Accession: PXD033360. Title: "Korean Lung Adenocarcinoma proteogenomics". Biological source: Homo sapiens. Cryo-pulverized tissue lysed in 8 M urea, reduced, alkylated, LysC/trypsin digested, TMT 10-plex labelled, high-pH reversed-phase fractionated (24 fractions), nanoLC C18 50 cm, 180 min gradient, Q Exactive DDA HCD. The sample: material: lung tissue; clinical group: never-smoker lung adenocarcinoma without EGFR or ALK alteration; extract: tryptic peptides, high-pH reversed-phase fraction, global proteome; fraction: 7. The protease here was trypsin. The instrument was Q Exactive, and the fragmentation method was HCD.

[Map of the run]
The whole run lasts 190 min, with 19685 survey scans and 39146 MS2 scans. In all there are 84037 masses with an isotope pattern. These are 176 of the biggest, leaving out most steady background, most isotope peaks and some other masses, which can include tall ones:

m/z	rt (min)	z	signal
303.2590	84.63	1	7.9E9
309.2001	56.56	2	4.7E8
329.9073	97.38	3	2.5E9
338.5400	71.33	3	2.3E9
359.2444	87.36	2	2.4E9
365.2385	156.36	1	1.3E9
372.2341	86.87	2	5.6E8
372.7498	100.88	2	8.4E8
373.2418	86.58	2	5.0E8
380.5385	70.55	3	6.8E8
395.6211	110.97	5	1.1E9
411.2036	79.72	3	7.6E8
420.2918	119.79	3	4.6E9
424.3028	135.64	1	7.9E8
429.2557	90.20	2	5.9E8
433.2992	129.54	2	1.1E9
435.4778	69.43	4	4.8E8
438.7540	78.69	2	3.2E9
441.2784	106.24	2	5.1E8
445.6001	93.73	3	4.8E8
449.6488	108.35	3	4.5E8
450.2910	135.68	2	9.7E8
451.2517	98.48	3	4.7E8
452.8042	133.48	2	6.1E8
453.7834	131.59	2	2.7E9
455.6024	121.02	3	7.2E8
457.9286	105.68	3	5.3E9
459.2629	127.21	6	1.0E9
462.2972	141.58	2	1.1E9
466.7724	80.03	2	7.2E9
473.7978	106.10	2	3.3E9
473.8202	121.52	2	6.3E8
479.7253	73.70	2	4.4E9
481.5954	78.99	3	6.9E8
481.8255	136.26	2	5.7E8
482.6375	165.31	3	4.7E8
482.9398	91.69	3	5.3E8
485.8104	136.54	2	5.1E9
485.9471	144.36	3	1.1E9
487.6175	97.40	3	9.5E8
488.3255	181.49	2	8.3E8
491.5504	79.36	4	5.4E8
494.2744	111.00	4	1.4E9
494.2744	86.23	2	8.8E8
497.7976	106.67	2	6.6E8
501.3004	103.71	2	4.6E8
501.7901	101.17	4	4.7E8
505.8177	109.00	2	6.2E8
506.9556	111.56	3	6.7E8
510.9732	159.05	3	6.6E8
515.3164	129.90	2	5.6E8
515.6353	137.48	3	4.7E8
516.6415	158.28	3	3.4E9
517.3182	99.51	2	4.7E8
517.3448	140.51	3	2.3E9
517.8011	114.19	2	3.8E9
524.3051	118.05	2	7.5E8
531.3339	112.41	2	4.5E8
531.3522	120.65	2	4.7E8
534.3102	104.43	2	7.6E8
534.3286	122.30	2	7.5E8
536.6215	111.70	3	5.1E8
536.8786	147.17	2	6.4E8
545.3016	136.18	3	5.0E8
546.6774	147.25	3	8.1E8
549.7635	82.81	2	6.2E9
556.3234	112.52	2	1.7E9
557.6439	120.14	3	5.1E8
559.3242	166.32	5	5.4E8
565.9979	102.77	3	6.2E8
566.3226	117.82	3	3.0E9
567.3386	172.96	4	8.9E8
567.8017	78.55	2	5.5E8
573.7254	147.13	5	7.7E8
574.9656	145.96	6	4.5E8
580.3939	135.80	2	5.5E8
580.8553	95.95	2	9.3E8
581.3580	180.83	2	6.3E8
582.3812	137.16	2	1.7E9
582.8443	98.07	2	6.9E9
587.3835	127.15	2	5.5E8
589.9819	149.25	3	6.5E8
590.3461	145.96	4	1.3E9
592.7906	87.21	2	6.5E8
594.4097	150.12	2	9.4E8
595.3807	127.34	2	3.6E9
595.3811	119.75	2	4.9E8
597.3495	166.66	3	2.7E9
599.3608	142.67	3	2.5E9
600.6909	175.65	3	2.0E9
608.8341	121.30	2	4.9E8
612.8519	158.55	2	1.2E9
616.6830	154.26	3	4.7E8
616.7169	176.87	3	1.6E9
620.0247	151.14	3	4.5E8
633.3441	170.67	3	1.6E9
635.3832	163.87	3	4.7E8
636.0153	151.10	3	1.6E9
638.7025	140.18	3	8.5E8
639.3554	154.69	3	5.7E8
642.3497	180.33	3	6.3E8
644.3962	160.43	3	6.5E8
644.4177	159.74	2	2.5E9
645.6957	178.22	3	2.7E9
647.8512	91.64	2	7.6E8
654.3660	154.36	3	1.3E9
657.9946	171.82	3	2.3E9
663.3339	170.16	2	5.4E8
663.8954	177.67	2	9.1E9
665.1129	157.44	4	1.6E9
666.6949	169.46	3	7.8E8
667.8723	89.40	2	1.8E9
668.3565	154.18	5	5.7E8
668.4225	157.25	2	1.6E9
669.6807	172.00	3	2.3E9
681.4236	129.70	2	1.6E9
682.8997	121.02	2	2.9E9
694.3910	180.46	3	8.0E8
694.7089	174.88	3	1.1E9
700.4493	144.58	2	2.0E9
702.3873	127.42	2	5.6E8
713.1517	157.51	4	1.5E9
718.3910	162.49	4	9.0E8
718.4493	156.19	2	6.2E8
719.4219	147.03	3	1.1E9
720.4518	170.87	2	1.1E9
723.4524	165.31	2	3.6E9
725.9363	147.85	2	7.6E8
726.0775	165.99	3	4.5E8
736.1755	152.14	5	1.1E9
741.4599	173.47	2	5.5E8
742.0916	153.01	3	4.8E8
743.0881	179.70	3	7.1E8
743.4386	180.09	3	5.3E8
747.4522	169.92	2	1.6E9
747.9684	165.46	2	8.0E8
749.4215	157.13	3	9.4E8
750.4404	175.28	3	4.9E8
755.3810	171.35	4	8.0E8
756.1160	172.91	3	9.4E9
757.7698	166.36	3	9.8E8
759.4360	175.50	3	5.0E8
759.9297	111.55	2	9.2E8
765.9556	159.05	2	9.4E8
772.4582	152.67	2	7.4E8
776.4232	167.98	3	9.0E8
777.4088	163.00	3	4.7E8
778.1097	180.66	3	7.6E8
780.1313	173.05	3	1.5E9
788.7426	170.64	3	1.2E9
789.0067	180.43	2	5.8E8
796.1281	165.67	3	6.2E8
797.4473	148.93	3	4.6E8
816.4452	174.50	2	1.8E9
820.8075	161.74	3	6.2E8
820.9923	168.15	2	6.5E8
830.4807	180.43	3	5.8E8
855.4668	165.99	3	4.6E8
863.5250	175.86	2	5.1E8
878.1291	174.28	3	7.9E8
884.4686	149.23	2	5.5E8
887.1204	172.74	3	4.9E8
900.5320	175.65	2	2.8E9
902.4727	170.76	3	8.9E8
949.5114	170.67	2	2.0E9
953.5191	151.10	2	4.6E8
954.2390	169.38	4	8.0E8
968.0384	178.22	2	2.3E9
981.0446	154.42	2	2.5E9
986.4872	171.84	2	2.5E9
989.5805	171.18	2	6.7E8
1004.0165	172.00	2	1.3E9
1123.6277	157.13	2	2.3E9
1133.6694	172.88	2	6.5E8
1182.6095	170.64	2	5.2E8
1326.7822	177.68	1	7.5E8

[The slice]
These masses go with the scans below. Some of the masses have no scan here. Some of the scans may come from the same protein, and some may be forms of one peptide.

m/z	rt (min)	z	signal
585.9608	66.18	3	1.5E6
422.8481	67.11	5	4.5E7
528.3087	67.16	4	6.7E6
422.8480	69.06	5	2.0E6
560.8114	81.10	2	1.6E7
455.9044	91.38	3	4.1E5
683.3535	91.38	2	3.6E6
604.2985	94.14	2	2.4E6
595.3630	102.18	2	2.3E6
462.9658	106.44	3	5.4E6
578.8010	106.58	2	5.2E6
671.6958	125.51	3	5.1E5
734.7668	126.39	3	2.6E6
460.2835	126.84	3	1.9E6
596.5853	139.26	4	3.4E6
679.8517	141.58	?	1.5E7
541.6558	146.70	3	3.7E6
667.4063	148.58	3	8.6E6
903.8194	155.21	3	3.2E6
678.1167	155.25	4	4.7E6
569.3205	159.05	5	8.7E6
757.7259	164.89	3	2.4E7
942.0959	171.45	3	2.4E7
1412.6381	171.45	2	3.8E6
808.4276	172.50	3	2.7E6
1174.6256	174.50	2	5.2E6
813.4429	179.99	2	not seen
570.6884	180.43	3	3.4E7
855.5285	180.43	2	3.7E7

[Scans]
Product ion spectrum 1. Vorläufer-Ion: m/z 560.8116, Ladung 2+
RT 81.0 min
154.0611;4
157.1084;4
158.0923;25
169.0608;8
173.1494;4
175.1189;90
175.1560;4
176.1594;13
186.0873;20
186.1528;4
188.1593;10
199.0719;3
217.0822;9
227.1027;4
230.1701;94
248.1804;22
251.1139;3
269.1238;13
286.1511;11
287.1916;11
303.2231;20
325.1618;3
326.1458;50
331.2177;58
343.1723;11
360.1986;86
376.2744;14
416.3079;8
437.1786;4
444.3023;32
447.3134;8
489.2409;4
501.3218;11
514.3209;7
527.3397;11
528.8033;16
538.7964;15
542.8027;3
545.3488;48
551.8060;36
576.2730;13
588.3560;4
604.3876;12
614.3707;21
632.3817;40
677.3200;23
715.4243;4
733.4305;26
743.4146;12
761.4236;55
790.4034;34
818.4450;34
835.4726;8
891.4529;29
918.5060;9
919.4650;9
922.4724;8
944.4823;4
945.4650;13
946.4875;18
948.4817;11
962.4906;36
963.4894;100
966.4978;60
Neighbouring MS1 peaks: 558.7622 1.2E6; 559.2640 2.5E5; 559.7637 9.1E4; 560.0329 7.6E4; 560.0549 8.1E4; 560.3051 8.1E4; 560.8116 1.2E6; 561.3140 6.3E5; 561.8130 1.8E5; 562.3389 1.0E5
Assignments:
157.1084 → y1-H2O
158.0923 → y1-NH3
175.1189 → y1
186.0873 → GQ internal
199.0719 → SE-H2O internal
217.0822 → SE internal
230.1701 → intact tag
286.1511 → y2-NH3
303.2231 → a1
331.2177 → b1
343.1723 → y3-NH3
360.1986 → y3
416.3079 → a2
444.3023 → b2
489.2409 → y4
527.3397 → b3-H2O
545.3488 → b3
551.8060 → prec-H2O²⁺
576.2730 → y5
604.3876 → a4
614.3707 → b4-H2O
632.3817 → b4
677.3200 → y6
733.4305 → a5
743.4146 → b5-H2O
761.4236 → b5
790.4034 → y7
818.4450 → b6
Proposed sequence: [TMT6plex]-TLTSEGQR
Est. probability: 0.99

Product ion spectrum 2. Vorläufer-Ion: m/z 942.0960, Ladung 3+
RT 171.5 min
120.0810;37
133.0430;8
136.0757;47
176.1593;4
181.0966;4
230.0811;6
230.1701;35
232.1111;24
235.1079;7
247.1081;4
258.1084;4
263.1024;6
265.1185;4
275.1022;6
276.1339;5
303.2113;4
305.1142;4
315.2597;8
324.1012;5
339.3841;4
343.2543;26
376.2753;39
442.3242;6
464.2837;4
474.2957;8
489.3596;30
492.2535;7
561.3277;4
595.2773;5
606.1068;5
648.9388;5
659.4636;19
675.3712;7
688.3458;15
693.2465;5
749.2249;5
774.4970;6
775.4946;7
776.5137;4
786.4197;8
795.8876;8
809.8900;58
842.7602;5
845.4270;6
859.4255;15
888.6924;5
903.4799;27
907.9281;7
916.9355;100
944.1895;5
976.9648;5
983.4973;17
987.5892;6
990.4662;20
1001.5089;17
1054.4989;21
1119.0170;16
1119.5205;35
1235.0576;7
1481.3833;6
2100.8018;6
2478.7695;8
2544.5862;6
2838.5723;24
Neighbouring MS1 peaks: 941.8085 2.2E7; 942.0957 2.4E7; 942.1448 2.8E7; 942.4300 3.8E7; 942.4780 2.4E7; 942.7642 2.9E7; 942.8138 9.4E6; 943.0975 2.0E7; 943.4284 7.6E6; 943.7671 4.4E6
Assignments:
120.0810 → imm F
133.0430 → imm C(cam)
136.0757 → imm Y
230.1701 → intact tag
235.1079 → DF-CO internal
258.1084 → QE internal
263.1024 → DF internal
276.1339 → FQ internal
315.2597 → a1
324.1012 → YC[Carbamidomethyl] internal
343.2543 → b1
474.2957 → b2
561.3277 → b3
675.3712 → b4
688.3458 → b10²⁺
809.8900 → b12²⁺
859.4255 → b13²⁺
903.4799 → b6
907.9281 → b14-H2O²⁺
916.9355 → b14²⁺
990.4662 → b15²⁺
1054.4989 → b16²⁺
1119.0170 → b17²⁺
1119.5205 → b17²⁺ 13C
Proposed sequence: [TMT6plex]-LMSNLDSNRDNEVDFQEYC[Carbamidomethyl]VF
Est. probability: 0.99

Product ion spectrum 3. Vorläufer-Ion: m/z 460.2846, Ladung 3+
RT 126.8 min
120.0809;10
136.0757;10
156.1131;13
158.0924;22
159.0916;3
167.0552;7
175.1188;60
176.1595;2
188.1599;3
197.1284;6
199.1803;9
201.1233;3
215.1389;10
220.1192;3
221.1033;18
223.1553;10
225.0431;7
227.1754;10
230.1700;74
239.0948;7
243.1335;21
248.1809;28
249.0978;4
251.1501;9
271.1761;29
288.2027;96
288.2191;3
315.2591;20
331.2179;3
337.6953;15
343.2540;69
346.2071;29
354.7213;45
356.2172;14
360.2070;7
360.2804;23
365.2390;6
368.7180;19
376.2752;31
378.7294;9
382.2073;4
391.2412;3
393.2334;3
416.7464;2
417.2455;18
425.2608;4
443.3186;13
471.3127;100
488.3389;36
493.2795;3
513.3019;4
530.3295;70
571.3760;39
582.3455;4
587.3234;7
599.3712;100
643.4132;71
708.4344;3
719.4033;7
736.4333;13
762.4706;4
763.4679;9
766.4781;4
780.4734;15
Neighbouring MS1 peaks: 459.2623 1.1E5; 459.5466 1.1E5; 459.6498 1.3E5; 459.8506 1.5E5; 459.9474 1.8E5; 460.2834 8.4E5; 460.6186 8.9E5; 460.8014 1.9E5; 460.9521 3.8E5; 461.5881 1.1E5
Assignments:
158.0924 → y1-NH3
175.1188 → y1
199.1803 → LL-CO internal
215.1389 → LE-CO internal
223.1553 → HL-CO internal
227.1754 → LL internal
230.1700 → intact tag
243.1335 → LE internal
251.1501 → HL internal
271.1761 → y2-NH3
288.2027 → y2
315.2591 → a1
343.2540 → b1
356.2172 → LLE internal
360.2070 → b4-NH3²⁺
368.7180 → b4²⁺
416.7464 → b5-NH3²⁺
417.2455 → y3
425.2608 → b5²⁺
443.3186 → a2
471.3127 → b2
493.2795 → HLLE internal
513.3019 → y4-NH3
530.3295 → y4
571.3760 → a3
582.3455 → b3-NH3
599.3712 → b3
643.4132 → y5
708.4344 → a4
719.4033 → b4-NH3
736.4333 → b4
780.4734 → y6
Proposed sequence: [TMT6plex]-LQQHLLEIR
Est. probability: 0.99

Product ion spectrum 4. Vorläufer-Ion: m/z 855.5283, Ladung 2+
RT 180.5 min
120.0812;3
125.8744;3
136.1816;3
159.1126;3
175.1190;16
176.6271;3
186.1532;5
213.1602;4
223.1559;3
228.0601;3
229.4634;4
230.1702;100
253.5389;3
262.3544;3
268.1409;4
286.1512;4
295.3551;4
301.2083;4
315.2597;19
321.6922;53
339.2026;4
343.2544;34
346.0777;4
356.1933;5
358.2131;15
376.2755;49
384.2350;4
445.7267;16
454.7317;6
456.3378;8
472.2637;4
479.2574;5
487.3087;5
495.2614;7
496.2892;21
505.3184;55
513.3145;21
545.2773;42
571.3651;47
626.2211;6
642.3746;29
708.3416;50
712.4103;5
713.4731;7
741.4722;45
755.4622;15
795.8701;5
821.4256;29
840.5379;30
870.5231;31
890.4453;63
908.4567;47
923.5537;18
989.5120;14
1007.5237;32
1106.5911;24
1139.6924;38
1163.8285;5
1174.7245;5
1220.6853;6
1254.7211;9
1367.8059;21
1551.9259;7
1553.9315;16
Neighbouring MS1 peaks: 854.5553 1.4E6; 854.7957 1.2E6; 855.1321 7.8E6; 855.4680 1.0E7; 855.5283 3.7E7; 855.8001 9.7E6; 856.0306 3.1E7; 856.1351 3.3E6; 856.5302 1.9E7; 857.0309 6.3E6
Assignments:
120.0812 → imm F
175.1190 → y1
230.1702 → intact tag
286.1512 → y2-NH3
315.2597 → a1
339.2026 → PLQ internal
343.2544 → b1
358.2131 → PFL internal
456.3378 → b2
496.2892 → y4-NH3
513.3145 → y4
571.3651 → b3
713.4731 → a5
741.4722 → b5
840.5379 → b6
870.5231 → y7
1139.6924 → y10
1254.7211 → y11
1367.8059 → y12
Proposed sequence: [TMT6plex]-LLDAVVPFLPLQR
Est. probability: 0.99

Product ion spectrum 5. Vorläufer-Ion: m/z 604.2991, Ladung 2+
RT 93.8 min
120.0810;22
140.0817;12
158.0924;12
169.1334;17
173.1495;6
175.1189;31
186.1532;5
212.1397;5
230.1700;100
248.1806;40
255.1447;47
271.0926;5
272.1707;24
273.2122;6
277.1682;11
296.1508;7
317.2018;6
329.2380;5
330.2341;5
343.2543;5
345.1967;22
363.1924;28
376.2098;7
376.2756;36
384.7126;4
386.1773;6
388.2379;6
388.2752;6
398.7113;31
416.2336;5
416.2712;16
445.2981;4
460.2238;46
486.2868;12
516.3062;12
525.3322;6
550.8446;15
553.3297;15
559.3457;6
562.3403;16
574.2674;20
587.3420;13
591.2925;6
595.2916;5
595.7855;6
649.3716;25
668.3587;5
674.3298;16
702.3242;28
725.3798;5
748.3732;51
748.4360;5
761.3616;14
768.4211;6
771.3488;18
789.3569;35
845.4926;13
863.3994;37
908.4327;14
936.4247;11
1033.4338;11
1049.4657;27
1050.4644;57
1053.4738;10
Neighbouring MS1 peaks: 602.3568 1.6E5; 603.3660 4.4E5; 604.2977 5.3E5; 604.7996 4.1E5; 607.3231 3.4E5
Assignments:
120.0810 → imm F
158.0924 → y1-NH3
175.1189 → y1
230.1700 → intact tag
255.1447 → y2-NH3
272.1707 → y2
317.2018 → a1
345.1967 → b1
460.2238 → b2
574.2674 → b3
595.2916 → prec-H2O²⁺
595.7855 → prec-NH3²⁺
674.3298 → a4
702.3242 → b4
748.3732 → y6
761.3616 → a5
771.3488 → b5-H2O
789.3569 → b5
863.3994 → y7
908.4327 → a6
936.4247 → b6
Proposed sequence: [TMT6plex]-DDNQSFPR
Est. probability: 0.99

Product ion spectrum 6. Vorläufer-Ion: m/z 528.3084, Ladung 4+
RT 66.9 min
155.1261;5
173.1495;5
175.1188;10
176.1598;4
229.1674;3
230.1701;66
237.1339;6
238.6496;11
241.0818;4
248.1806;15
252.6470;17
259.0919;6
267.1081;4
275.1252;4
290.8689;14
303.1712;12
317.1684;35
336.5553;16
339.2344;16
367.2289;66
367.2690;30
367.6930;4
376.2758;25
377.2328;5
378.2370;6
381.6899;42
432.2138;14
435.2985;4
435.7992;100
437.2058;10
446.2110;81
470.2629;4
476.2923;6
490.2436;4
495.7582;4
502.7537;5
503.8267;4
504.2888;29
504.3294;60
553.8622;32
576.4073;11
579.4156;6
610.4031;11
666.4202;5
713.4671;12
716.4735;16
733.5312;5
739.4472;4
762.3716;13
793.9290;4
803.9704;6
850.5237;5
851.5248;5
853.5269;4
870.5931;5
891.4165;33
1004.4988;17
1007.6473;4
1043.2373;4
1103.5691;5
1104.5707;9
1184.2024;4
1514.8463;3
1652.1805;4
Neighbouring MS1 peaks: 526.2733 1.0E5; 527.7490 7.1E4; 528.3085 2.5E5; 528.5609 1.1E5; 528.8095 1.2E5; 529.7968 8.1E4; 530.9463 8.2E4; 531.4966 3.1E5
Assignments:
230.1701 → intact tag
237.1339 → VH internal
241.0818 → EE-H2O internal
252.6470 → b2²⁺
259.0919 → EE internal
267.1081 → HE internal
275.1252 → HH internal
290.8689 → y3³⁺
317.1684 → b3²⁺
336.5553 → y4³⁺
339.2344 → a1
367.2289 → b1
367.2690 → y2²⁺
376.2758 → y1
381.6899 → b4²⁺
435.7992 → y3²⁺
437.2058 → b5-H2O²⁺
446.2110 → b5²⁺
476.2923 → a2
502.7537 → b6²⁺
504.2888 → b2
504.3294 → y4²⁺
553.8622 → y5²⁺
610.4031 → y6²⁺
733.5312 → y2
739.4472 → y8²⁺
762.3716 → b4
803.9704 → y9²⁺
870.5931 → y3
891.4165 → b5
1004.4988 → b6
1007.6473 → y4
1103.5691 → b7
Proposed sequence: [TMT6plex]-HHEEEIVHHK[TMT6plex]K[TMT6plex]
Est. probability: 0.99

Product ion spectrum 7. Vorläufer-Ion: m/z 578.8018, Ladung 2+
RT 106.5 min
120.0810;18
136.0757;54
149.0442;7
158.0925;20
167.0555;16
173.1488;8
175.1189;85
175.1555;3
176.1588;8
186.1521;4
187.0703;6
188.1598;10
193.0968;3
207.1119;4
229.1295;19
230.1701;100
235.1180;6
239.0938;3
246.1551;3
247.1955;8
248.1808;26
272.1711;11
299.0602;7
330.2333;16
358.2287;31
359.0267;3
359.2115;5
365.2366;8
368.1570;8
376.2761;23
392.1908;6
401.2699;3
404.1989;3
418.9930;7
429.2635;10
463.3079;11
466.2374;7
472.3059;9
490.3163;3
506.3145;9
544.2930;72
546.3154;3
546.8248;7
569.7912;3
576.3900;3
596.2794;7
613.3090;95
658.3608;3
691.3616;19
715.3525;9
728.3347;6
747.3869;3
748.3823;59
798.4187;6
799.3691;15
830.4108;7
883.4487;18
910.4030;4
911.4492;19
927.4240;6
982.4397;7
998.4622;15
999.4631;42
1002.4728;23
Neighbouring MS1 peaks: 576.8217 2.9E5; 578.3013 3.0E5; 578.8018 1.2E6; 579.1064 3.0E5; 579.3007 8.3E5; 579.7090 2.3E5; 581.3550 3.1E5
Assignments:
120.0810 → imm F
136.0757 → imm Y
158.0925 → y1-NH3
175.1189 → y1
187.0703 → AD internal
229.1295 → y2-NH3
230.1701 → intact tag
246.1551 → y2
330.2333 → a1
358.2287 → b1
392.1908 → y3-NH3
401.2699 → a2
429.2635 → b2
466.2374 → y4
544.2930 → b3
569.7912 → prec-H2O²⁺
596.2794 → y5-NH3
613.3090 → y5
691.3616 → b4
728.3347 → y6
748.3823 → b5
799.3691 → y7
883.4487 → a6
911.4492 → b6
Proposed sequence: [TMT6plex]-QADFGYAR
Est. probability: 0.99

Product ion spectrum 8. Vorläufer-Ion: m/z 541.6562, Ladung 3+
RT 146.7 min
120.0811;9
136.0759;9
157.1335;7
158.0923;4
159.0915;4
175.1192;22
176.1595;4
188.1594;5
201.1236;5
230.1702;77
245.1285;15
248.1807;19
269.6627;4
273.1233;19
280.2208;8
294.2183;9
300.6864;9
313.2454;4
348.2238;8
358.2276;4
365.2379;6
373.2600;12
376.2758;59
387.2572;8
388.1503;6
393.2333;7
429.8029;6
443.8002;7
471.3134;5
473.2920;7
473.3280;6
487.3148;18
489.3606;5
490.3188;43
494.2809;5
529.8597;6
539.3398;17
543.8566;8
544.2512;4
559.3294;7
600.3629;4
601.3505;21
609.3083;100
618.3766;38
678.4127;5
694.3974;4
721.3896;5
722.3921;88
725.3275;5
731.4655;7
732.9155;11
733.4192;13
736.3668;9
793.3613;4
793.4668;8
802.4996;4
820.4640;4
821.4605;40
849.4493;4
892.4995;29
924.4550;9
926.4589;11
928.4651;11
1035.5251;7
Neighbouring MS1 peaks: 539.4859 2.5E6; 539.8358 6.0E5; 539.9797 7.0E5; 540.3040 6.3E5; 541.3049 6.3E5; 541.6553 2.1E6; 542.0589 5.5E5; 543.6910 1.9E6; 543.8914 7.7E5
Assignments:
136.0759 → imm Y
230.1702 → intact tag
365.2379 → a1
376.2758 → y1
393.2333 → b1
473.2920 → y2-NH3
490.3188 → y2
494.2809 → b2
600.3629 → y3-H2O
601.3505 → y3-NH3
609.3083 → b3
618.3766 → y3
694.3974 → a4
722.3921 → b4
731.4655 → y4
793.4668 → a5
802.4996 → y5
821.4605 → b5
892.4995 → b6
Proposed sequence: [TMT6plex]-YTDLVAIQNK[TMT6plex]
Est. probability: 0.99

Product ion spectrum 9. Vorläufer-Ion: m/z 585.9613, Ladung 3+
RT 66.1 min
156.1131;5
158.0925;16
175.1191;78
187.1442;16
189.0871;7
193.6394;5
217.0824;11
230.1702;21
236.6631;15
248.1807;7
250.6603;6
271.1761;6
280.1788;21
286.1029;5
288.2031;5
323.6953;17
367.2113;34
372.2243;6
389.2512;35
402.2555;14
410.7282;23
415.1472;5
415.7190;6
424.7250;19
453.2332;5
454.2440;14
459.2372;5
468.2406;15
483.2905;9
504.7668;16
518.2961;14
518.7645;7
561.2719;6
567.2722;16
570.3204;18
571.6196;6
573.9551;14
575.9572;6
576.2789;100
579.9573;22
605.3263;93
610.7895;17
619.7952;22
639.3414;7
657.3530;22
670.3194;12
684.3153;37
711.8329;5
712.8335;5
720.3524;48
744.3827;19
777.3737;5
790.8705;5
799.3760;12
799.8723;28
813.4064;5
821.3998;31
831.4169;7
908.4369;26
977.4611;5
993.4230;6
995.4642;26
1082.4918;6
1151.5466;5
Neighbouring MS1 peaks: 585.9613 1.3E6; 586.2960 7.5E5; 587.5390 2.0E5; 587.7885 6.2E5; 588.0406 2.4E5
Assignments:
158.0925 → y1-NH3
175.1191 → y1
189.0871 → ST internal
193.6394 → b1²⁺
217.0824 → TD internal
230.1702 → intact tag
250.6603 → b2²⁺
271.1761 → y2-NH3
288.2031 → y2
372.2243 → y3-NH3
389.2512 → y3
415.7190 → b6-H2O²⁺
424.7250 → b6²⁺
459.2372 → b7-H2O²⁺
468.2406 → b7²⁺
483.2905 → b2-NH3
518.2961 → y4
518.7645 → b8²⁺
567.2722 → b9-H2O²⁺
570.3204 → b3-NH3
576.2789 → b9²⁺
579.9573 → prec-H2O³⁺
605.3263 → y5
610.7895 → b10-H2O²⁺
619.7952 → b10²⁺
657.3530 → b4-NH3
684.3153 → b11²⁺
720.3524 → y6
744.3827 → b5-NH3
821.3998 → y7
831.4169 → b6-NH3
908.4369 → y8
977.4611 → y9-H2O
995.4642 → y9
1082.4918 → y10
1151.5466 → b9
Proposed sequence: [TMT6plex]-RNSSSSSTDSETLR
Est. probability: 0.99

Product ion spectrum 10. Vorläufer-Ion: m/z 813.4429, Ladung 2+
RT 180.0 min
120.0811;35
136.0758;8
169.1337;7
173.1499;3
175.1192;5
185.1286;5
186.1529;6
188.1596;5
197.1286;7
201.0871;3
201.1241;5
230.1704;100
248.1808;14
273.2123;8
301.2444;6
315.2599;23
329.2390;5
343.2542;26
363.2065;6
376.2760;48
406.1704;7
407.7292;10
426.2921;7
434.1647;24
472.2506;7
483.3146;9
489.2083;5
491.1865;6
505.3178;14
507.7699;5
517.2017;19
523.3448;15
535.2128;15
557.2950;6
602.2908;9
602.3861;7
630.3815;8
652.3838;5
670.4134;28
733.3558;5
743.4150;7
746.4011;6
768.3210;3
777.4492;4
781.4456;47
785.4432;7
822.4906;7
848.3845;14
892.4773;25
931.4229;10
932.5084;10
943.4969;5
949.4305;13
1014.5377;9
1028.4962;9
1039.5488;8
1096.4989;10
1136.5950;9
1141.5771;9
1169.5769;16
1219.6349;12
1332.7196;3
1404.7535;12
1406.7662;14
Assignments:
120.0811 → imm F
230.1704 → intact tag
315.2599 → a1
343.2542 → b1
376.2760 → y1
426.2921 → b2-CH4SO
483.3146 → b3-CH4SO
523.3448 → y2
630.3815 → b4-CH4SO
670.4134 → y3
777.4492 → b5-CH4SO
781.4456 → prec-CH4SO²⁺
785.4432 → y4
892.4773 → b6-CH4SO
932.5084 → y5
1039.5488 → b7-CH4SO
1136.5950 → y7
1219.6349 → y8-CH4SO
Proposed sequence: [TMT6plex]-LM[Oxidation]GFFDFFK[TMT6plex]
Est. probability: 0.99

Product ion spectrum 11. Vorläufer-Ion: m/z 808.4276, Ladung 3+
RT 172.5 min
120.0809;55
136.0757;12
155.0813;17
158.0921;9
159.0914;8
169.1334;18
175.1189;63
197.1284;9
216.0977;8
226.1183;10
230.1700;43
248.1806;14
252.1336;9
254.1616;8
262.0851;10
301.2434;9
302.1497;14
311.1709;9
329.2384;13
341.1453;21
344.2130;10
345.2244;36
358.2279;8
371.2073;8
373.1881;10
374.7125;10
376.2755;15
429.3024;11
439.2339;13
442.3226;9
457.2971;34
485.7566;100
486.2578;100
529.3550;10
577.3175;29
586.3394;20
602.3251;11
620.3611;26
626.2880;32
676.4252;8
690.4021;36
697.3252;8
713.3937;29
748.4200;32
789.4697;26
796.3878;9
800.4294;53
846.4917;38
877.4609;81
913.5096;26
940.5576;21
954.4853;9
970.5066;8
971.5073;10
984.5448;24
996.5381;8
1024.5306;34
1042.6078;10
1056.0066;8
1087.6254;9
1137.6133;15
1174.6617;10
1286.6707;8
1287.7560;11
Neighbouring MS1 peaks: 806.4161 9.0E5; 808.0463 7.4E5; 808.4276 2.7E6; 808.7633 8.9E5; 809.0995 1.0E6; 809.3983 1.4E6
Assignments:
120.0809 → imm F
136.0757 → imm Y
158.0921 → y1-NH3
175.1189 → y1
230.1700 → intact tag
311.1709 → PVN internal
344.2130 → b1
429.3024 → a2
457.2971 → b2
620.3611 → b3
713.3937 → y6
748.4200 → b4
800.4294 → y7
877.4609 → b5
913.5096 → y8
984.5448 → y9
996.5381 → a6
1024.5306 → b6
1137.6133 → b7
1286.6707 → y12
Proposed sequence: [TMT6plex]-NIYQEFLSSQALSPVNIDR
Est. probability: 0.99

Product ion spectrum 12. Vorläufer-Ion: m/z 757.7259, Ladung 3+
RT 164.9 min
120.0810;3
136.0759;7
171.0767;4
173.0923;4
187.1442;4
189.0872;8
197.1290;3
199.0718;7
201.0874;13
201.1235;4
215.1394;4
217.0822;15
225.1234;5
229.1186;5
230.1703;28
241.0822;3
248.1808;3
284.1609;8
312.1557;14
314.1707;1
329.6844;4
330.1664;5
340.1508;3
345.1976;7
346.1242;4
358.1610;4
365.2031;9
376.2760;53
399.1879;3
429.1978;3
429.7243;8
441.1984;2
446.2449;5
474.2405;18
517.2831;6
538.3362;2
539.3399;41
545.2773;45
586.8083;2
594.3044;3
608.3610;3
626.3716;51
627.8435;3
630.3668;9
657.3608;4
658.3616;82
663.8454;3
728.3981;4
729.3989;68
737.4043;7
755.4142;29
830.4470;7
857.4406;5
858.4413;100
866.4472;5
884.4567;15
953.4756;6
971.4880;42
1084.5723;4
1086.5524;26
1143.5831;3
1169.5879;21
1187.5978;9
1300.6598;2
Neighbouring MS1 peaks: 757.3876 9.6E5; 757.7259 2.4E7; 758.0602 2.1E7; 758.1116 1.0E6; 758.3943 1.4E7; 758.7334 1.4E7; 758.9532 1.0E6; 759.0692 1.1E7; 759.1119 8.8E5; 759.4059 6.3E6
Assignments:
136.0759 → imm Y
173.0923 → EA-CO internal
187.1442 → TL-CO internal
189.0872 → DT-CO internal
197.1290 → TL-H2O internal
199.0718 → DT-H2O internal
201.0874 → EA internal
201.1235 → LS internal
215.1394 → TL internal
217.0822 → DT internal
229.1186 → LD internal
230.1703 → intact tag
312.1557 → LDT-H2O internal
314.1707 → EAI internal
330.1664 → LDT internal
340.1508 → ELD-H2O internal
345.1976 → b1
346.1242 → SEE internal
358.1610 → ELD internal
376.2760 → y1
429.1978 → AELD internal
446.2449 → a2
474.2405 → b2
517.2831 → a3
539.3399 → y2
545.2773 → b3
608.3610 → y3-H2O
626.3716 → y3
630.3668 → a4
658.3616 → b4
729.3989 → b5
737.4043 → y4-H2O
755.4142 → y4
830.4470 → a6
858.4413 → b6
866.4472 → y5-H2O
884.4567 → y5
953.4756 → y6-H2O
971.4880 → y6
1084.5723 → y7
1086.5524 → b8
1169.5879 → b9-H2O
1187.5978 → b9
Proposed sequence: [TMT6plex]-DEAIAELDTLSEESYK[TMT6plex]
Est. probability: 0.99

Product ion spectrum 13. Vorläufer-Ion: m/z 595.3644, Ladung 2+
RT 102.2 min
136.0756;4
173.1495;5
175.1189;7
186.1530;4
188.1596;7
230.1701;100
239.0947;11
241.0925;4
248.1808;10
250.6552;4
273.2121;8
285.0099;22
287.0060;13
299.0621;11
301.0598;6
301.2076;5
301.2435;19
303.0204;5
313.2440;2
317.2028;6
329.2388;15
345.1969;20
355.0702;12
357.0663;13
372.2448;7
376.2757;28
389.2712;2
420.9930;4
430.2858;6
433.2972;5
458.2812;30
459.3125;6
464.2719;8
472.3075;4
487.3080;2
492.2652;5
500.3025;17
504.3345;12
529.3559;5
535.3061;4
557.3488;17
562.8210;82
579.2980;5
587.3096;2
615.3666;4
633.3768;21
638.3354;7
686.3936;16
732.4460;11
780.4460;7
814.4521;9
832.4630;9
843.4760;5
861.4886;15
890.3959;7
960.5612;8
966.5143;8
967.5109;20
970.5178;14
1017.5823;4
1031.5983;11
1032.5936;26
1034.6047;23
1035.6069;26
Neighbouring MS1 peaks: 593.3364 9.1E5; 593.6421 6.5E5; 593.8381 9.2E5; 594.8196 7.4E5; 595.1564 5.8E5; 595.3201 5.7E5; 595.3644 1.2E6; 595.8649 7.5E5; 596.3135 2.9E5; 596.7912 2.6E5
Assignments:
230.1701 → intact tag
301.2435 → a1
329.2388 → b1
376.2757 → y1
430.2858 → a2
433.2972 → y2
458.2812 → b2
487.3080 → y3-NH3
504.3345 → y3
529.3559 → a3
557.3488 → b3
615.3666 → y4-H2O
633.3768 → y4
686.3936 → b4
732.4460 → y5
814.4521 → b6
843.4760 → y6-H2O
861.4886 → y6
Proposed sequence: [TMT6plex]-VEVEAGK[TMT6plex]
Est. probability: 0.99

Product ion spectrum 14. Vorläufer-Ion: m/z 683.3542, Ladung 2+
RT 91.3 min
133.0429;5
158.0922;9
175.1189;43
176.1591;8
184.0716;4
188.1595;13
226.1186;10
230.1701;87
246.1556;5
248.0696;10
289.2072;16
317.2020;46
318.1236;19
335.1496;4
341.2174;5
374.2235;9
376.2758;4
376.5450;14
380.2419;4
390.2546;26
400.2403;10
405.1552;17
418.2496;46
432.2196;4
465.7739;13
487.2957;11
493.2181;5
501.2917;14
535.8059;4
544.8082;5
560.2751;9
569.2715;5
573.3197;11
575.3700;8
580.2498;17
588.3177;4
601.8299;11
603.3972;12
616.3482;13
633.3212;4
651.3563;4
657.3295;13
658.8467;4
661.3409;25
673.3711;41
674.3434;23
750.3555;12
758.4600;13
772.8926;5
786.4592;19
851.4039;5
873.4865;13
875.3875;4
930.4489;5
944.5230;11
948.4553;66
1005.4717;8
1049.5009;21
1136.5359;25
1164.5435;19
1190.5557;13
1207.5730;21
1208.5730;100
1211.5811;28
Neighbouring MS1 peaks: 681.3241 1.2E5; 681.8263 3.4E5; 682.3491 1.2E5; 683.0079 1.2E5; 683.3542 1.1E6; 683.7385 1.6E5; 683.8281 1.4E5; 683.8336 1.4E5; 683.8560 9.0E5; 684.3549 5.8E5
Assignments:
133.0429 → imm C(cam)
158.0922 → y1-NH3
175.1189 → y1
230.1701 → intact tag
248.0696 → SC[Carbamidomethyl] internal
289.2072 → a1
317.2020 → b1
318.1236 → y2-NH3
335.1496 → y2
390.2546 → a2
400.2403 → b2-H2O
405.1552 → y3-NH3
418.2496 → b2
493.2181 → y4
580.2498 → y5
616.3482 → b4
673.3711 → b5
674.3434 → prec-H2O²⁺
750.3555 → y7
758.4600 → a6
786.4592 → b6
851.4039 → y8
873.4865 → b7
930.4489 → y9-H2O
944.5230 → b8
948.4553 → y9
1049.5009 → y10
Proposed sequence: [TMT6plex]-STPTGISASC[Carbamidomethyl]R
Est. probability: 0.99

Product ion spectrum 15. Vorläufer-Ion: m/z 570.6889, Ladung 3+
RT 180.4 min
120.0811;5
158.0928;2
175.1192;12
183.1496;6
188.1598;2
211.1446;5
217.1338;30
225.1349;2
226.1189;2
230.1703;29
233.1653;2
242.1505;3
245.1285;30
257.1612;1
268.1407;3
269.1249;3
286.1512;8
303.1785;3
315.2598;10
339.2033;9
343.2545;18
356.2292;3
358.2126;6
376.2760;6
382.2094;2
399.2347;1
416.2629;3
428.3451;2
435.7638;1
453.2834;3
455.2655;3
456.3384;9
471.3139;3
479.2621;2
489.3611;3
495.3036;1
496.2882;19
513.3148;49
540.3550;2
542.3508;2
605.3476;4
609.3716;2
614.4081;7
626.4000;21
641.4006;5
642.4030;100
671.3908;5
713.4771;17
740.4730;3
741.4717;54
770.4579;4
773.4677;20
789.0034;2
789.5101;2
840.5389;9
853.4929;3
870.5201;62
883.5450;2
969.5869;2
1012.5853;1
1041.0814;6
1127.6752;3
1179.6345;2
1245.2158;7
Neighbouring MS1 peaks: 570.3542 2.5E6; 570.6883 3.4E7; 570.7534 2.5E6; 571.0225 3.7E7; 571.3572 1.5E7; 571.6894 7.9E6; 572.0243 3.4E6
Same neutral mass as scan 4, in a different charge state and at about the same time. Recurring here: that scan's b1, b2, b5, b6, y1, y4 and y7.
Assignments:
120.0811 → imm F
158.0928 → y1-NH3
175.1192 → y1
183.1496 → LP-CO internal
211.1446 → LP internal
217.1338 → PF-CO internal
230.1703 → intact tag
242.1505 → LQ internal
245.1285 → PF internal
257.1612 → y4²⁺
286.1512 → y2-NH3
303.1785 → y2
315.2598 → a1
339.2033 → PLQ internal
343.2545 → b1
358.2126 → PFL internal
399.2347 → y3-NH3
416.2629 → y3
428.3451 → a2
435.7638 → y7²⁺
455.2655 → PFLP internal
456.3384 → b2
495.3036 → y4-H2O
496.2882 → y4-NH3
513.3148 → y4
609.3716 → y5-NH3
614.4081 → a4
626.4000 → y5
642.4030 → b4
713.4771 → a5
741.4717 → b5
773.4677 → y6
840.5389 → b6
853.4929 → y7-NH3
870.5201 → y7
969.5869 → y8
Proposed sequence: [TMT6plex]-LLDAVVPFLPLQR
Est. probability: 0.99

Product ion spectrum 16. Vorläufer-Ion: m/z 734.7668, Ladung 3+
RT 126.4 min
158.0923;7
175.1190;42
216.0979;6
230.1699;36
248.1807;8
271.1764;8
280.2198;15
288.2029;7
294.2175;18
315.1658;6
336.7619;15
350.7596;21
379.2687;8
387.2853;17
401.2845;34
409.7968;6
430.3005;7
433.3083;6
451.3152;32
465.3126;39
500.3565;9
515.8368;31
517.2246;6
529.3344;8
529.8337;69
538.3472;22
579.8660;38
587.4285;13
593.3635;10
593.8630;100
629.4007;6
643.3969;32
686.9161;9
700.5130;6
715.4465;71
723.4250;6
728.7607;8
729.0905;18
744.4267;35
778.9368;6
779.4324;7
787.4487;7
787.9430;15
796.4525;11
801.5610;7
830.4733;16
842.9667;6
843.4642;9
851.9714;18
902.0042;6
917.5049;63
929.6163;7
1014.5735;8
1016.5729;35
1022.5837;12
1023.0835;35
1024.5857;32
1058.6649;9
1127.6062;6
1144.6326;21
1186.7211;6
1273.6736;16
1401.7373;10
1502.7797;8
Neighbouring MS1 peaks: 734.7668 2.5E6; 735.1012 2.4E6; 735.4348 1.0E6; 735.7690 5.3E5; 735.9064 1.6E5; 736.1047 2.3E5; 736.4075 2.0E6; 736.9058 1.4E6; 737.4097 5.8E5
Assignments:
158.0923 → y1-NH3
175.1190 → y1
216.0979 → SQ internal
230.1699 → intact tag
271.1764 → y2-NH3
288.2029 → y2
294.2175 → b1²⁺
315.1658 → QVS internal
350.7596 → b2²⁺
401.2845 → y3
465.3126 → b4²⁺
500.3565 → y4
529.8337 → b5²⁺
587.4285 → b1
593.8630 → b6²⁺
643.3969 → b7²⁺
686.9161 → b8²⁺
700.5130 → b2
715.4465 → y6
728.7607 → prec-H2O³⁺
729.0905 → prec-NH3³⁺
744.4267 → b9²⁺
778.9368 → b10-H2O²⁺
779.4324 → b10-NH3²⁺
787.9430 → b10²⁺
801.5610 → b3
830.4733 → y7
842.9667 → b11-H2O²⁺
843.4642 → b11-NH3²⁺
851.9714 → b11²⁺
917.5049 → y8
929.6163 → b4
1016.5729 → y9
1058.6649 → b5
1127.6062 → y10-NH3
1144.6326 → y10
1186.7211 → b6
1273.6736 → y11
1401.7373 → y12
1502.7797 → y13
Proposed sequence: [TMT6plex]-K[TMT6plex]LTQEQVSDSQVLIR
Est. probability: 0.99

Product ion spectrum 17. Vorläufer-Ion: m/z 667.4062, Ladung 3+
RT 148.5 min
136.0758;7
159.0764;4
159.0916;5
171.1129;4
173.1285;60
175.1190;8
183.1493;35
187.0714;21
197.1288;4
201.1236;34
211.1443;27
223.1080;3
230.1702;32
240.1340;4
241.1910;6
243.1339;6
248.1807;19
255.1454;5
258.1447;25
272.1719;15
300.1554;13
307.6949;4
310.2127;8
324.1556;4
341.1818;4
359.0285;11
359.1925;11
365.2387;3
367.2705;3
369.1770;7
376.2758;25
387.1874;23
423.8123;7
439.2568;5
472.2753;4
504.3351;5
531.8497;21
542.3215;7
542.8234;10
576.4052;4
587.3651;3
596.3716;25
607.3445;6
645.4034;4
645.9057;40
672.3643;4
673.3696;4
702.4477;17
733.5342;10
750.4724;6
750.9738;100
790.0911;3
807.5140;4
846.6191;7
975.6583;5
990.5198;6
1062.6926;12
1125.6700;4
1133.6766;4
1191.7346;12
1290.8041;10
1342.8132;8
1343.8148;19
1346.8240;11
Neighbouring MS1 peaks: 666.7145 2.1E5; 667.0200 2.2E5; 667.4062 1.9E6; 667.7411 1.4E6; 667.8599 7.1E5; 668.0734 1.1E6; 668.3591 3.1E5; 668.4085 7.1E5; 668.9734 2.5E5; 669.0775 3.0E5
Assignments:
159.0764 → GE-CO internal
171.1129 → LG internal
173.1285 → a2
183.1493 → IP-CO internal
187.0714 → GE internal
201.1236 → b2
211.1443 → IP internal
230.1702 → intact tag
240.1340 → b3-H2O
243.1339 → EI internal
258.1447 → b3
300.1554 → LGE internal
310.2127 → PIV internal
359.1925 → a4
367.2705 → y2²⁺
369.1770 → b4-H2O
376.2758 → y1
387.1874 → b4
423.8123 → y3²⁺
439.2568 → PIVE internal
531.8497 → y5²⁺
587.3651 → y6-H2O²⁺
596.3716 → y6²⁺
645.9057 → y7²⁺
702.4477 → y8²⁺
733.5342 → y2
750.9738 → y9²⁺
807.5140 → y10²⁺
846.6191 → y3
975.6583 → y4
1062.6926 → y5
1191.7346 → y6
1290.8041 → y7
Proposed sequence: SLGEIPIVESEIK[TMT6plex]K[TMT6plex]
Est. probability: 0.99

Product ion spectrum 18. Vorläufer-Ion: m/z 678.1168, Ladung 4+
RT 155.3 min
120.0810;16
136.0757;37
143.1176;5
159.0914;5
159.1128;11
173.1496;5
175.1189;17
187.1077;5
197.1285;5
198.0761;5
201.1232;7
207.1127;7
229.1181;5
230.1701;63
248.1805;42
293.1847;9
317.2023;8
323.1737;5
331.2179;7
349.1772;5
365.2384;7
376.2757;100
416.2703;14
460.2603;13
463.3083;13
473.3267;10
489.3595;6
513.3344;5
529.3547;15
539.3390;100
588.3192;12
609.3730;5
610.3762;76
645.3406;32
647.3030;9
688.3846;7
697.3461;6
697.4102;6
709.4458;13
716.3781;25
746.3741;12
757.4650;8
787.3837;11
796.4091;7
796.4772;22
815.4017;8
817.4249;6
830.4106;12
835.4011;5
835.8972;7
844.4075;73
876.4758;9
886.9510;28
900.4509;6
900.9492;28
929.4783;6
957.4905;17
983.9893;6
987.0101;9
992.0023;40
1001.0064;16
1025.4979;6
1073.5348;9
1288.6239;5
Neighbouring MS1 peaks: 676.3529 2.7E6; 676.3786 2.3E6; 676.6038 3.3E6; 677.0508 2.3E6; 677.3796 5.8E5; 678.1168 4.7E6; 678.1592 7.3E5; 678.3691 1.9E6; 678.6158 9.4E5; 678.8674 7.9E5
Assignments:
136.0757 → imm Y
159.1128 → SV-CO internal
187.1077 → SV internal
201.1232 → LS internal
230.1701 → intact tag
331.2179 → b1
376.2757 → y1
460.2603 → b2
539.3390 → y2
588.3192 → b3
610.3762 → y3
645.3406 → b4
688.3846 → a5
709.4458 → y4
716.3781 → b5
787.3837 → b12²⁺
796.4772 → y5
835.4011 → b13-H2O²⁺
835.8972 → b13-NH3²⁺
844.4075 → b13²⁺
876.4758 → y13²⁺
900.9492 → b14²⁺
957.4905 → b15²⁺
992.0023 → b16-H2O²⁺
1001.0064 → b16²⁺
1288.6239 → b10
Proposed sequence: [TMT6plex]-TEQGAELSNEERNLLSVAYK[TMT6plex]
Est. probability: 0.99

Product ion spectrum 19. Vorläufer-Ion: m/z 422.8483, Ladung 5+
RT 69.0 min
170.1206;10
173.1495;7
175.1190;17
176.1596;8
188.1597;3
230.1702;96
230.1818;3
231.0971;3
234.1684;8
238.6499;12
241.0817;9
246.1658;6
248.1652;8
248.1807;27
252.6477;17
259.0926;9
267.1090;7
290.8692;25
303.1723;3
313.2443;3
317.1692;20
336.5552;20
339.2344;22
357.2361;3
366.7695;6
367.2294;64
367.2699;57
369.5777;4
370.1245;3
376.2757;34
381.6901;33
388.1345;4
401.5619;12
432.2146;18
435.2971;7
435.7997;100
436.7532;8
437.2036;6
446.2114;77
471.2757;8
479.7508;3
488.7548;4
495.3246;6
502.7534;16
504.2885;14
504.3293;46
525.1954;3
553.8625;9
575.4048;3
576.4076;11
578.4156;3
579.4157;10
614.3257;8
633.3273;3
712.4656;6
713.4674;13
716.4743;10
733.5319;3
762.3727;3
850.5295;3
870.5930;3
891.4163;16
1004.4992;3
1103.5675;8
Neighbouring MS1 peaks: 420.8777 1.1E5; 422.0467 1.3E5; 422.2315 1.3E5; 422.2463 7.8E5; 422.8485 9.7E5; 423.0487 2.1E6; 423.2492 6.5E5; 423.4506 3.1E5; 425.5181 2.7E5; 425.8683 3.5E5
Same neutral mass as scan 6, in a different charge state, but 2 min later. Recurring here: scan 6's y2, y2²⁺, y3, y3²⁺, y3³⁺, y4²⁺, y4³⁺ and y5²⁺.
Assignments:
230.1702 → intact tag
231.0971 → EE-CO internal
241.0817 → EE-H2O internal
252.6477 → b2²⁺
259.0926 → EE internal
267.1090 → HE internal
290.8692 → y3³⁺
317.1692 → b3²⁺
336.5552 → y4³⁺
339.2344 → a1
367.2294 → b1
367.2699 → y2²⁺
369.5777 → y5³⁺
370.1245 → EEE-H2O internal
376.2757 → y1
381.6901 → b4²⁺
388.1345 → EEE internal
435.7997 → y3²⁺
437.2036 → b5-H2O²⁺
446.2114 → b5²⁺
495.3246 → HK[TMT6plex] internal
502.7534 → b6²⁺
504.2885 → b2
504.3293 → y4²⁺
525.1954 → HEEE internal
553.8625 → y5²⁺
633.3273 → b3
733.5319 → y2
762.3727 → b4
870.5930 → y3
891.4163 → b5
1004.4992 → b6
1103.5675 → b7
Proposed sequence: [TMT6plex]-HHEEEIVHHK[TMT6plex]K[TMT6plex]
Est. probability: 0.99

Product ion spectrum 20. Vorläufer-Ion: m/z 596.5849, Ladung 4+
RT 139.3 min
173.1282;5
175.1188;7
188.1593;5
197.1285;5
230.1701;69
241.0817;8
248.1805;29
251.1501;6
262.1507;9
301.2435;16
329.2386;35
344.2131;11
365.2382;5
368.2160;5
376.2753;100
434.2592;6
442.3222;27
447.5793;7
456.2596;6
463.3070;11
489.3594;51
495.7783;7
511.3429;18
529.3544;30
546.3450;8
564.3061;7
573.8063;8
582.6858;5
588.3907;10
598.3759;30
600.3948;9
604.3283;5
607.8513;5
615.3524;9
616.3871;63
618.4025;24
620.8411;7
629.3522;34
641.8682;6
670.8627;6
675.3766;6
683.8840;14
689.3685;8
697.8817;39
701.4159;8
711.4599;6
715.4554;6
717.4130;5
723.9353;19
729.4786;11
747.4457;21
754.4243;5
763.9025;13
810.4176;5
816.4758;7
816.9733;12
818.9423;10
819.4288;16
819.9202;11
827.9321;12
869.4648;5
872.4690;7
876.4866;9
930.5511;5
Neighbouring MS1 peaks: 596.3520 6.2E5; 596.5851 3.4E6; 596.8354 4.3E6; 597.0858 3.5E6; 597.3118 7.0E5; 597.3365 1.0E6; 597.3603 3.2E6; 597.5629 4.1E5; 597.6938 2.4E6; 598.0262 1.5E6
Assignments:
230.1701 → intact tag
251.1501 → HL internal
301.2435 → a1
329.2386 → b1
376.2753 → y1
442.3222 → b2
489.3594 → y2
511.3429 → b3-H2O
529.3544 → b3
588.3907 → a4
598.3759 → b4-H2O
600.3948 → y3-H2O
616.3871 → b4
618.4025 → y3
620.8411 → b9-NH3²⁺
629.3522 → b9²⁺
641.8682 → y8²⁺
689.3685 → b10-NH3²⁺
697.8817 → b10²⁺
711.4599 → b5-H2O
747.4457 → y4
754.4243 → b11²⁺
763.9025 → y10²⁺
818.9423 → b12²⁺
827.9321 → y11²⁺
876.4866 → y5
Proposed sequence: [TMT6plex]-VISSLQEDRHLEEELK[TMT6plex]
Est. probability: 0.99

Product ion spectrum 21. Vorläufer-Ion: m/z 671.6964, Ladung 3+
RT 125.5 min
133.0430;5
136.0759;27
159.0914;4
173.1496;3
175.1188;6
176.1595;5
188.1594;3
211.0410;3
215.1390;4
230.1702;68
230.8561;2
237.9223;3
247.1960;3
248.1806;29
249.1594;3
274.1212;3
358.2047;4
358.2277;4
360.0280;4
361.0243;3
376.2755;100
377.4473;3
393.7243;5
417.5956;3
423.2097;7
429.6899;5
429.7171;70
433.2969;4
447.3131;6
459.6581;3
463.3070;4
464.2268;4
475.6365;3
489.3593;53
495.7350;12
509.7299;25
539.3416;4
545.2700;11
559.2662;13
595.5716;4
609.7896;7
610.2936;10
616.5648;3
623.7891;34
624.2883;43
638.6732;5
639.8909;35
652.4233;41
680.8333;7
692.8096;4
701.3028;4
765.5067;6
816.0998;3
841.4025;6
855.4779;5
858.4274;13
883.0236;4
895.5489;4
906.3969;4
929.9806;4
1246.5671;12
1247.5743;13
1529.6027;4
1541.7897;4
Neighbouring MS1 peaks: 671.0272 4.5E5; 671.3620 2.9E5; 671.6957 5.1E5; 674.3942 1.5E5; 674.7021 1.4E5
Assignments:
133.0430 → imm C(cam)
136.0759 → imm Y
230.1702 → intact tag
376.2755 → y1
429.7171 → b5²⁺
489.3593 → y2
509.7299 → b6²⁺
559.2662 → b7²⁺
623.7891 → b8²⁺
624.2883 → b8²⁺ 13C
652.4233 → y3
765.5067 → y4
841.4025 → b5-NH3
858.4274 → b5
1246.5671 → b8
1247.5743 → b8 13C
Proposed sequence: [TMT6plex]-RNNEDC[Carbamidomethyl]VEIYIK[TMT6plex] picked at isotope +2
Est. probability: 0.99

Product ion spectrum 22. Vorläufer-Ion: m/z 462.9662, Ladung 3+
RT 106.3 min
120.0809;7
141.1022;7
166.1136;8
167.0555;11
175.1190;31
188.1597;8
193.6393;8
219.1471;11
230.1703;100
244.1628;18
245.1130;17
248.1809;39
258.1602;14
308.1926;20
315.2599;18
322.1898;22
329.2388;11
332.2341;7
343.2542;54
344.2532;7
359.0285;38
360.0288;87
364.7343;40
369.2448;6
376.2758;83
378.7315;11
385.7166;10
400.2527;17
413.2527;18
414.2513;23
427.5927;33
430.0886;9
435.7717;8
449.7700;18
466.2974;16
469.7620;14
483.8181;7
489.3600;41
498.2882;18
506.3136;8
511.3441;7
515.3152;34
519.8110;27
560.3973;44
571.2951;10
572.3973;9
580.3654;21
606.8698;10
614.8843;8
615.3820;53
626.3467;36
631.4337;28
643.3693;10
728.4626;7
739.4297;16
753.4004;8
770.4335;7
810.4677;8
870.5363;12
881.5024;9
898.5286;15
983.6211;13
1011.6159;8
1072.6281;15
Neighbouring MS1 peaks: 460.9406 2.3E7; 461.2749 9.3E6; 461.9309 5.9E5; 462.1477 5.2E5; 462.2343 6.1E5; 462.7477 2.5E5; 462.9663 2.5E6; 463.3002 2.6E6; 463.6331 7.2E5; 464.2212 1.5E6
Assignments:
193.6393 → b1²⁺
230.1703 → intact tag
258.1602 → b2²⁺
322.1898 → b3²⁺
376.2758 → y1
378.7315 → b4²⁺
414.2513 → b5²⁺
449.7700 → b6²⁺
489.3600 → y2
498.2882 → b2-NH3
506.3136 → b7²⁺
515.3152 → b2
560.3973 → y3
615.3820 → a3
626.3467 → b3-NH3
631.4337 → y4
643.3693 → b3
739.4297 → b4-NH3
810.4677 → b5-NH3
870.5363 → a6
881.5024 → b6-NH3
898.5286 → b6
983.6211 → a7
1011.6159 → b7
Proposed sequence: [TMT6plex]-REQLAALK[TMT6plex]
Est. probability: 0.99

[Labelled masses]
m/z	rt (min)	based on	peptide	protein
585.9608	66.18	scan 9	[TMT6plex]-RNSSSSSTDSETLR	SYTL2
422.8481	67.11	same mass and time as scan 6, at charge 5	[TMT6plex]-HHEEEIVHHK[TMT6plex]K[TMT6plex]	ATP5IF1
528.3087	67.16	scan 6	[TMT6plex]-HHEEEIVHHK[TMT6plex]K[TMT6plex]	ATP5IF1
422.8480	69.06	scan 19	[TMT6plex]-HHEEEIVHHK[TMT6plex]K[TMT6plex]	ATP5IF1
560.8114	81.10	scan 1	[TMT6plex]-TLTSEGQR	EOGT
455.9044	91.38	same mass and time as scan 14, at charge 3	[TMT6plex]-STPTGISASC[Carbamidomethyl]R	TMPO
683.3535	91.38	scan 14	[TMT6plex]-STPTGISASC[Carbamidomethyl]R	TMPO
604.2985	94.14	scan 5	[TMT6plex]-DDNQSFPR	SYTL2
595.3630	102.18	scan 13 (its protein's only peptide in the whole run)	[TMT6plex]-VEVEAGK[TMT6plex]	CNNM2 (or a close relative) (rests on one peptide)
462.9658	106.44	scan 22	[TMT6plex]-REQLAALK[TMT6plex]	ATP5IF1
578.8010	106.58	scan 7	[TMT6plex]-QADFGYAR	EOGT
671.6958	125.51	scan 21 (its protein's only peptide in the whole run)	[TMT6plex]-RNNEDC[Carbamidomethyl]VEIYIK[TMT6plex] picked at isotope +2	SELP (rests on one peptide)
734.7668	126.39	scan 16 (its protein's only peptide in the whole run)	[TMT6plex]-K[TMT6plex]LTQEQVSDSQVLIR	EMC3 (rests on one peptide)
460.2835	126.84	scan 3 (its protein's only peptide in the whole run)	[TMT6plex]-LQQHLLEIR	CCDC85C (rests on one peptide)
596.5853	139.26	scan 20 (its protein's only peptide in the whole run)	[TMT6plex]-VISSLQEDRHLEEELK[TMT6plex]	FCGR1A (or a close relative) (rests on one peptide)
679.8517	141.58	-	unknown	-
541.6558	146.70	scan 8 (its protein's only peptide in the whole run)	[TMT6plex]-YTDLVAIQNK[TMT6plex]	SELP (or a close relative) (rests on one peptide)
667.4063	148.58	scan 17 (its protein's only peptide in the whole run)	SLGEIPIVESEIK[TMT6plex]K[TMT6plex]	COPB1 (rests on one peptide)
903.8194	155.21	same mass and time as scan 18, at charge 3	[TMT6plex]-TEQGAELSNEERNLLSVAYK[TMT6plex]	YWHAZ (or a close relative)
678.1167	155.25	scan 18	[TMT6plex]-TEQGAELSNEERNLLSVAYK[TMT6plex]	YWHAZ (or a close relative)
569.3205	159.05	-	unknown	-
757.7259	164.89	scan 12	[TMT6plex]-DEAIAELDTLSEESYK[TMT6plex]	YWHAZ
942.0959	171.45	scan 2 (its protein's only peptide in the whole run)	[TMT6plex]-LMSNLDSNRDNEVDFQEYC[Carbamidomethyl]VF	S100A4 (rests on one peptide)
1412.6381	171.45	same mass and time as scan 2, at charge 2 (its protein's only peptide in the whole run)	[TMT6plex]-LMSNLDSNRDNEVDFQEYC[Carbamidomethyl]VF	S100A4 (rests on one peptide)
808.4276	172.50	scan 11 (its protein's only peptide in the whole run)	[TMT6plex]-NIYQEFLSSQALSPVNIDR	RGS14 (rests on one peptide)
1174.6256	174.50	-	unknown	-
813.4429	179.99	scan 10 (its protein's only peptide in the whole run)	[TMT6plex]-LM[Oxidation]GFFDFFK[TMT6plex]	POGLUT3 (rests on one peptide)
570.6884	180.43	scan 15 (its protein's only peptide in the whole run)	[TMT6plex]-LLDAVVPFLPLQR	TOR2A (rests on one peptide)
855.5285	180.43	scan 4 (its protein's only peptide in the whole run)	[TMT6plex]-LLDAVVPFLPLQR	TOR2A (rests on one peptide)

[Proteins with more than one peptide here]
- Scans 1 and 7: 2 peptides of EGF domain-specific O-linked N-acetylglucosamine transferase (EOGT, Q5NDL2). These scans cover residues 118-125 and 193-200 of its 527 residues.
- Scans 5 and 9: 2 peptides of Synaptotagmin-like protein 2 (SYTL2, Q9HCH5). These scans cover residues 250-257 and 275-288 of its 934 residues.
- Scans 6, 19 and 22: 2 peptides of ATPase inhibitor, mitochondrial (ATP5IF1, Q9UII2). These scans cover residues 64-71 and 73-83 of its 106 residues.
- Scans 8 and 21: 2 peptides of P-selectin (SELP, P16109). These scans cover residues 64-73 and 126-137 of its 830 residues. 1 of the peptides could also come from a close relative.
- Scans 12 and 18: 2 peptides of 14-3-3 protein zeta/delta (YWHAZ, P63104). These scans cover residues 30-49 and 197-212 of its 245 residues. 1 of the peptides could also come from a close relative.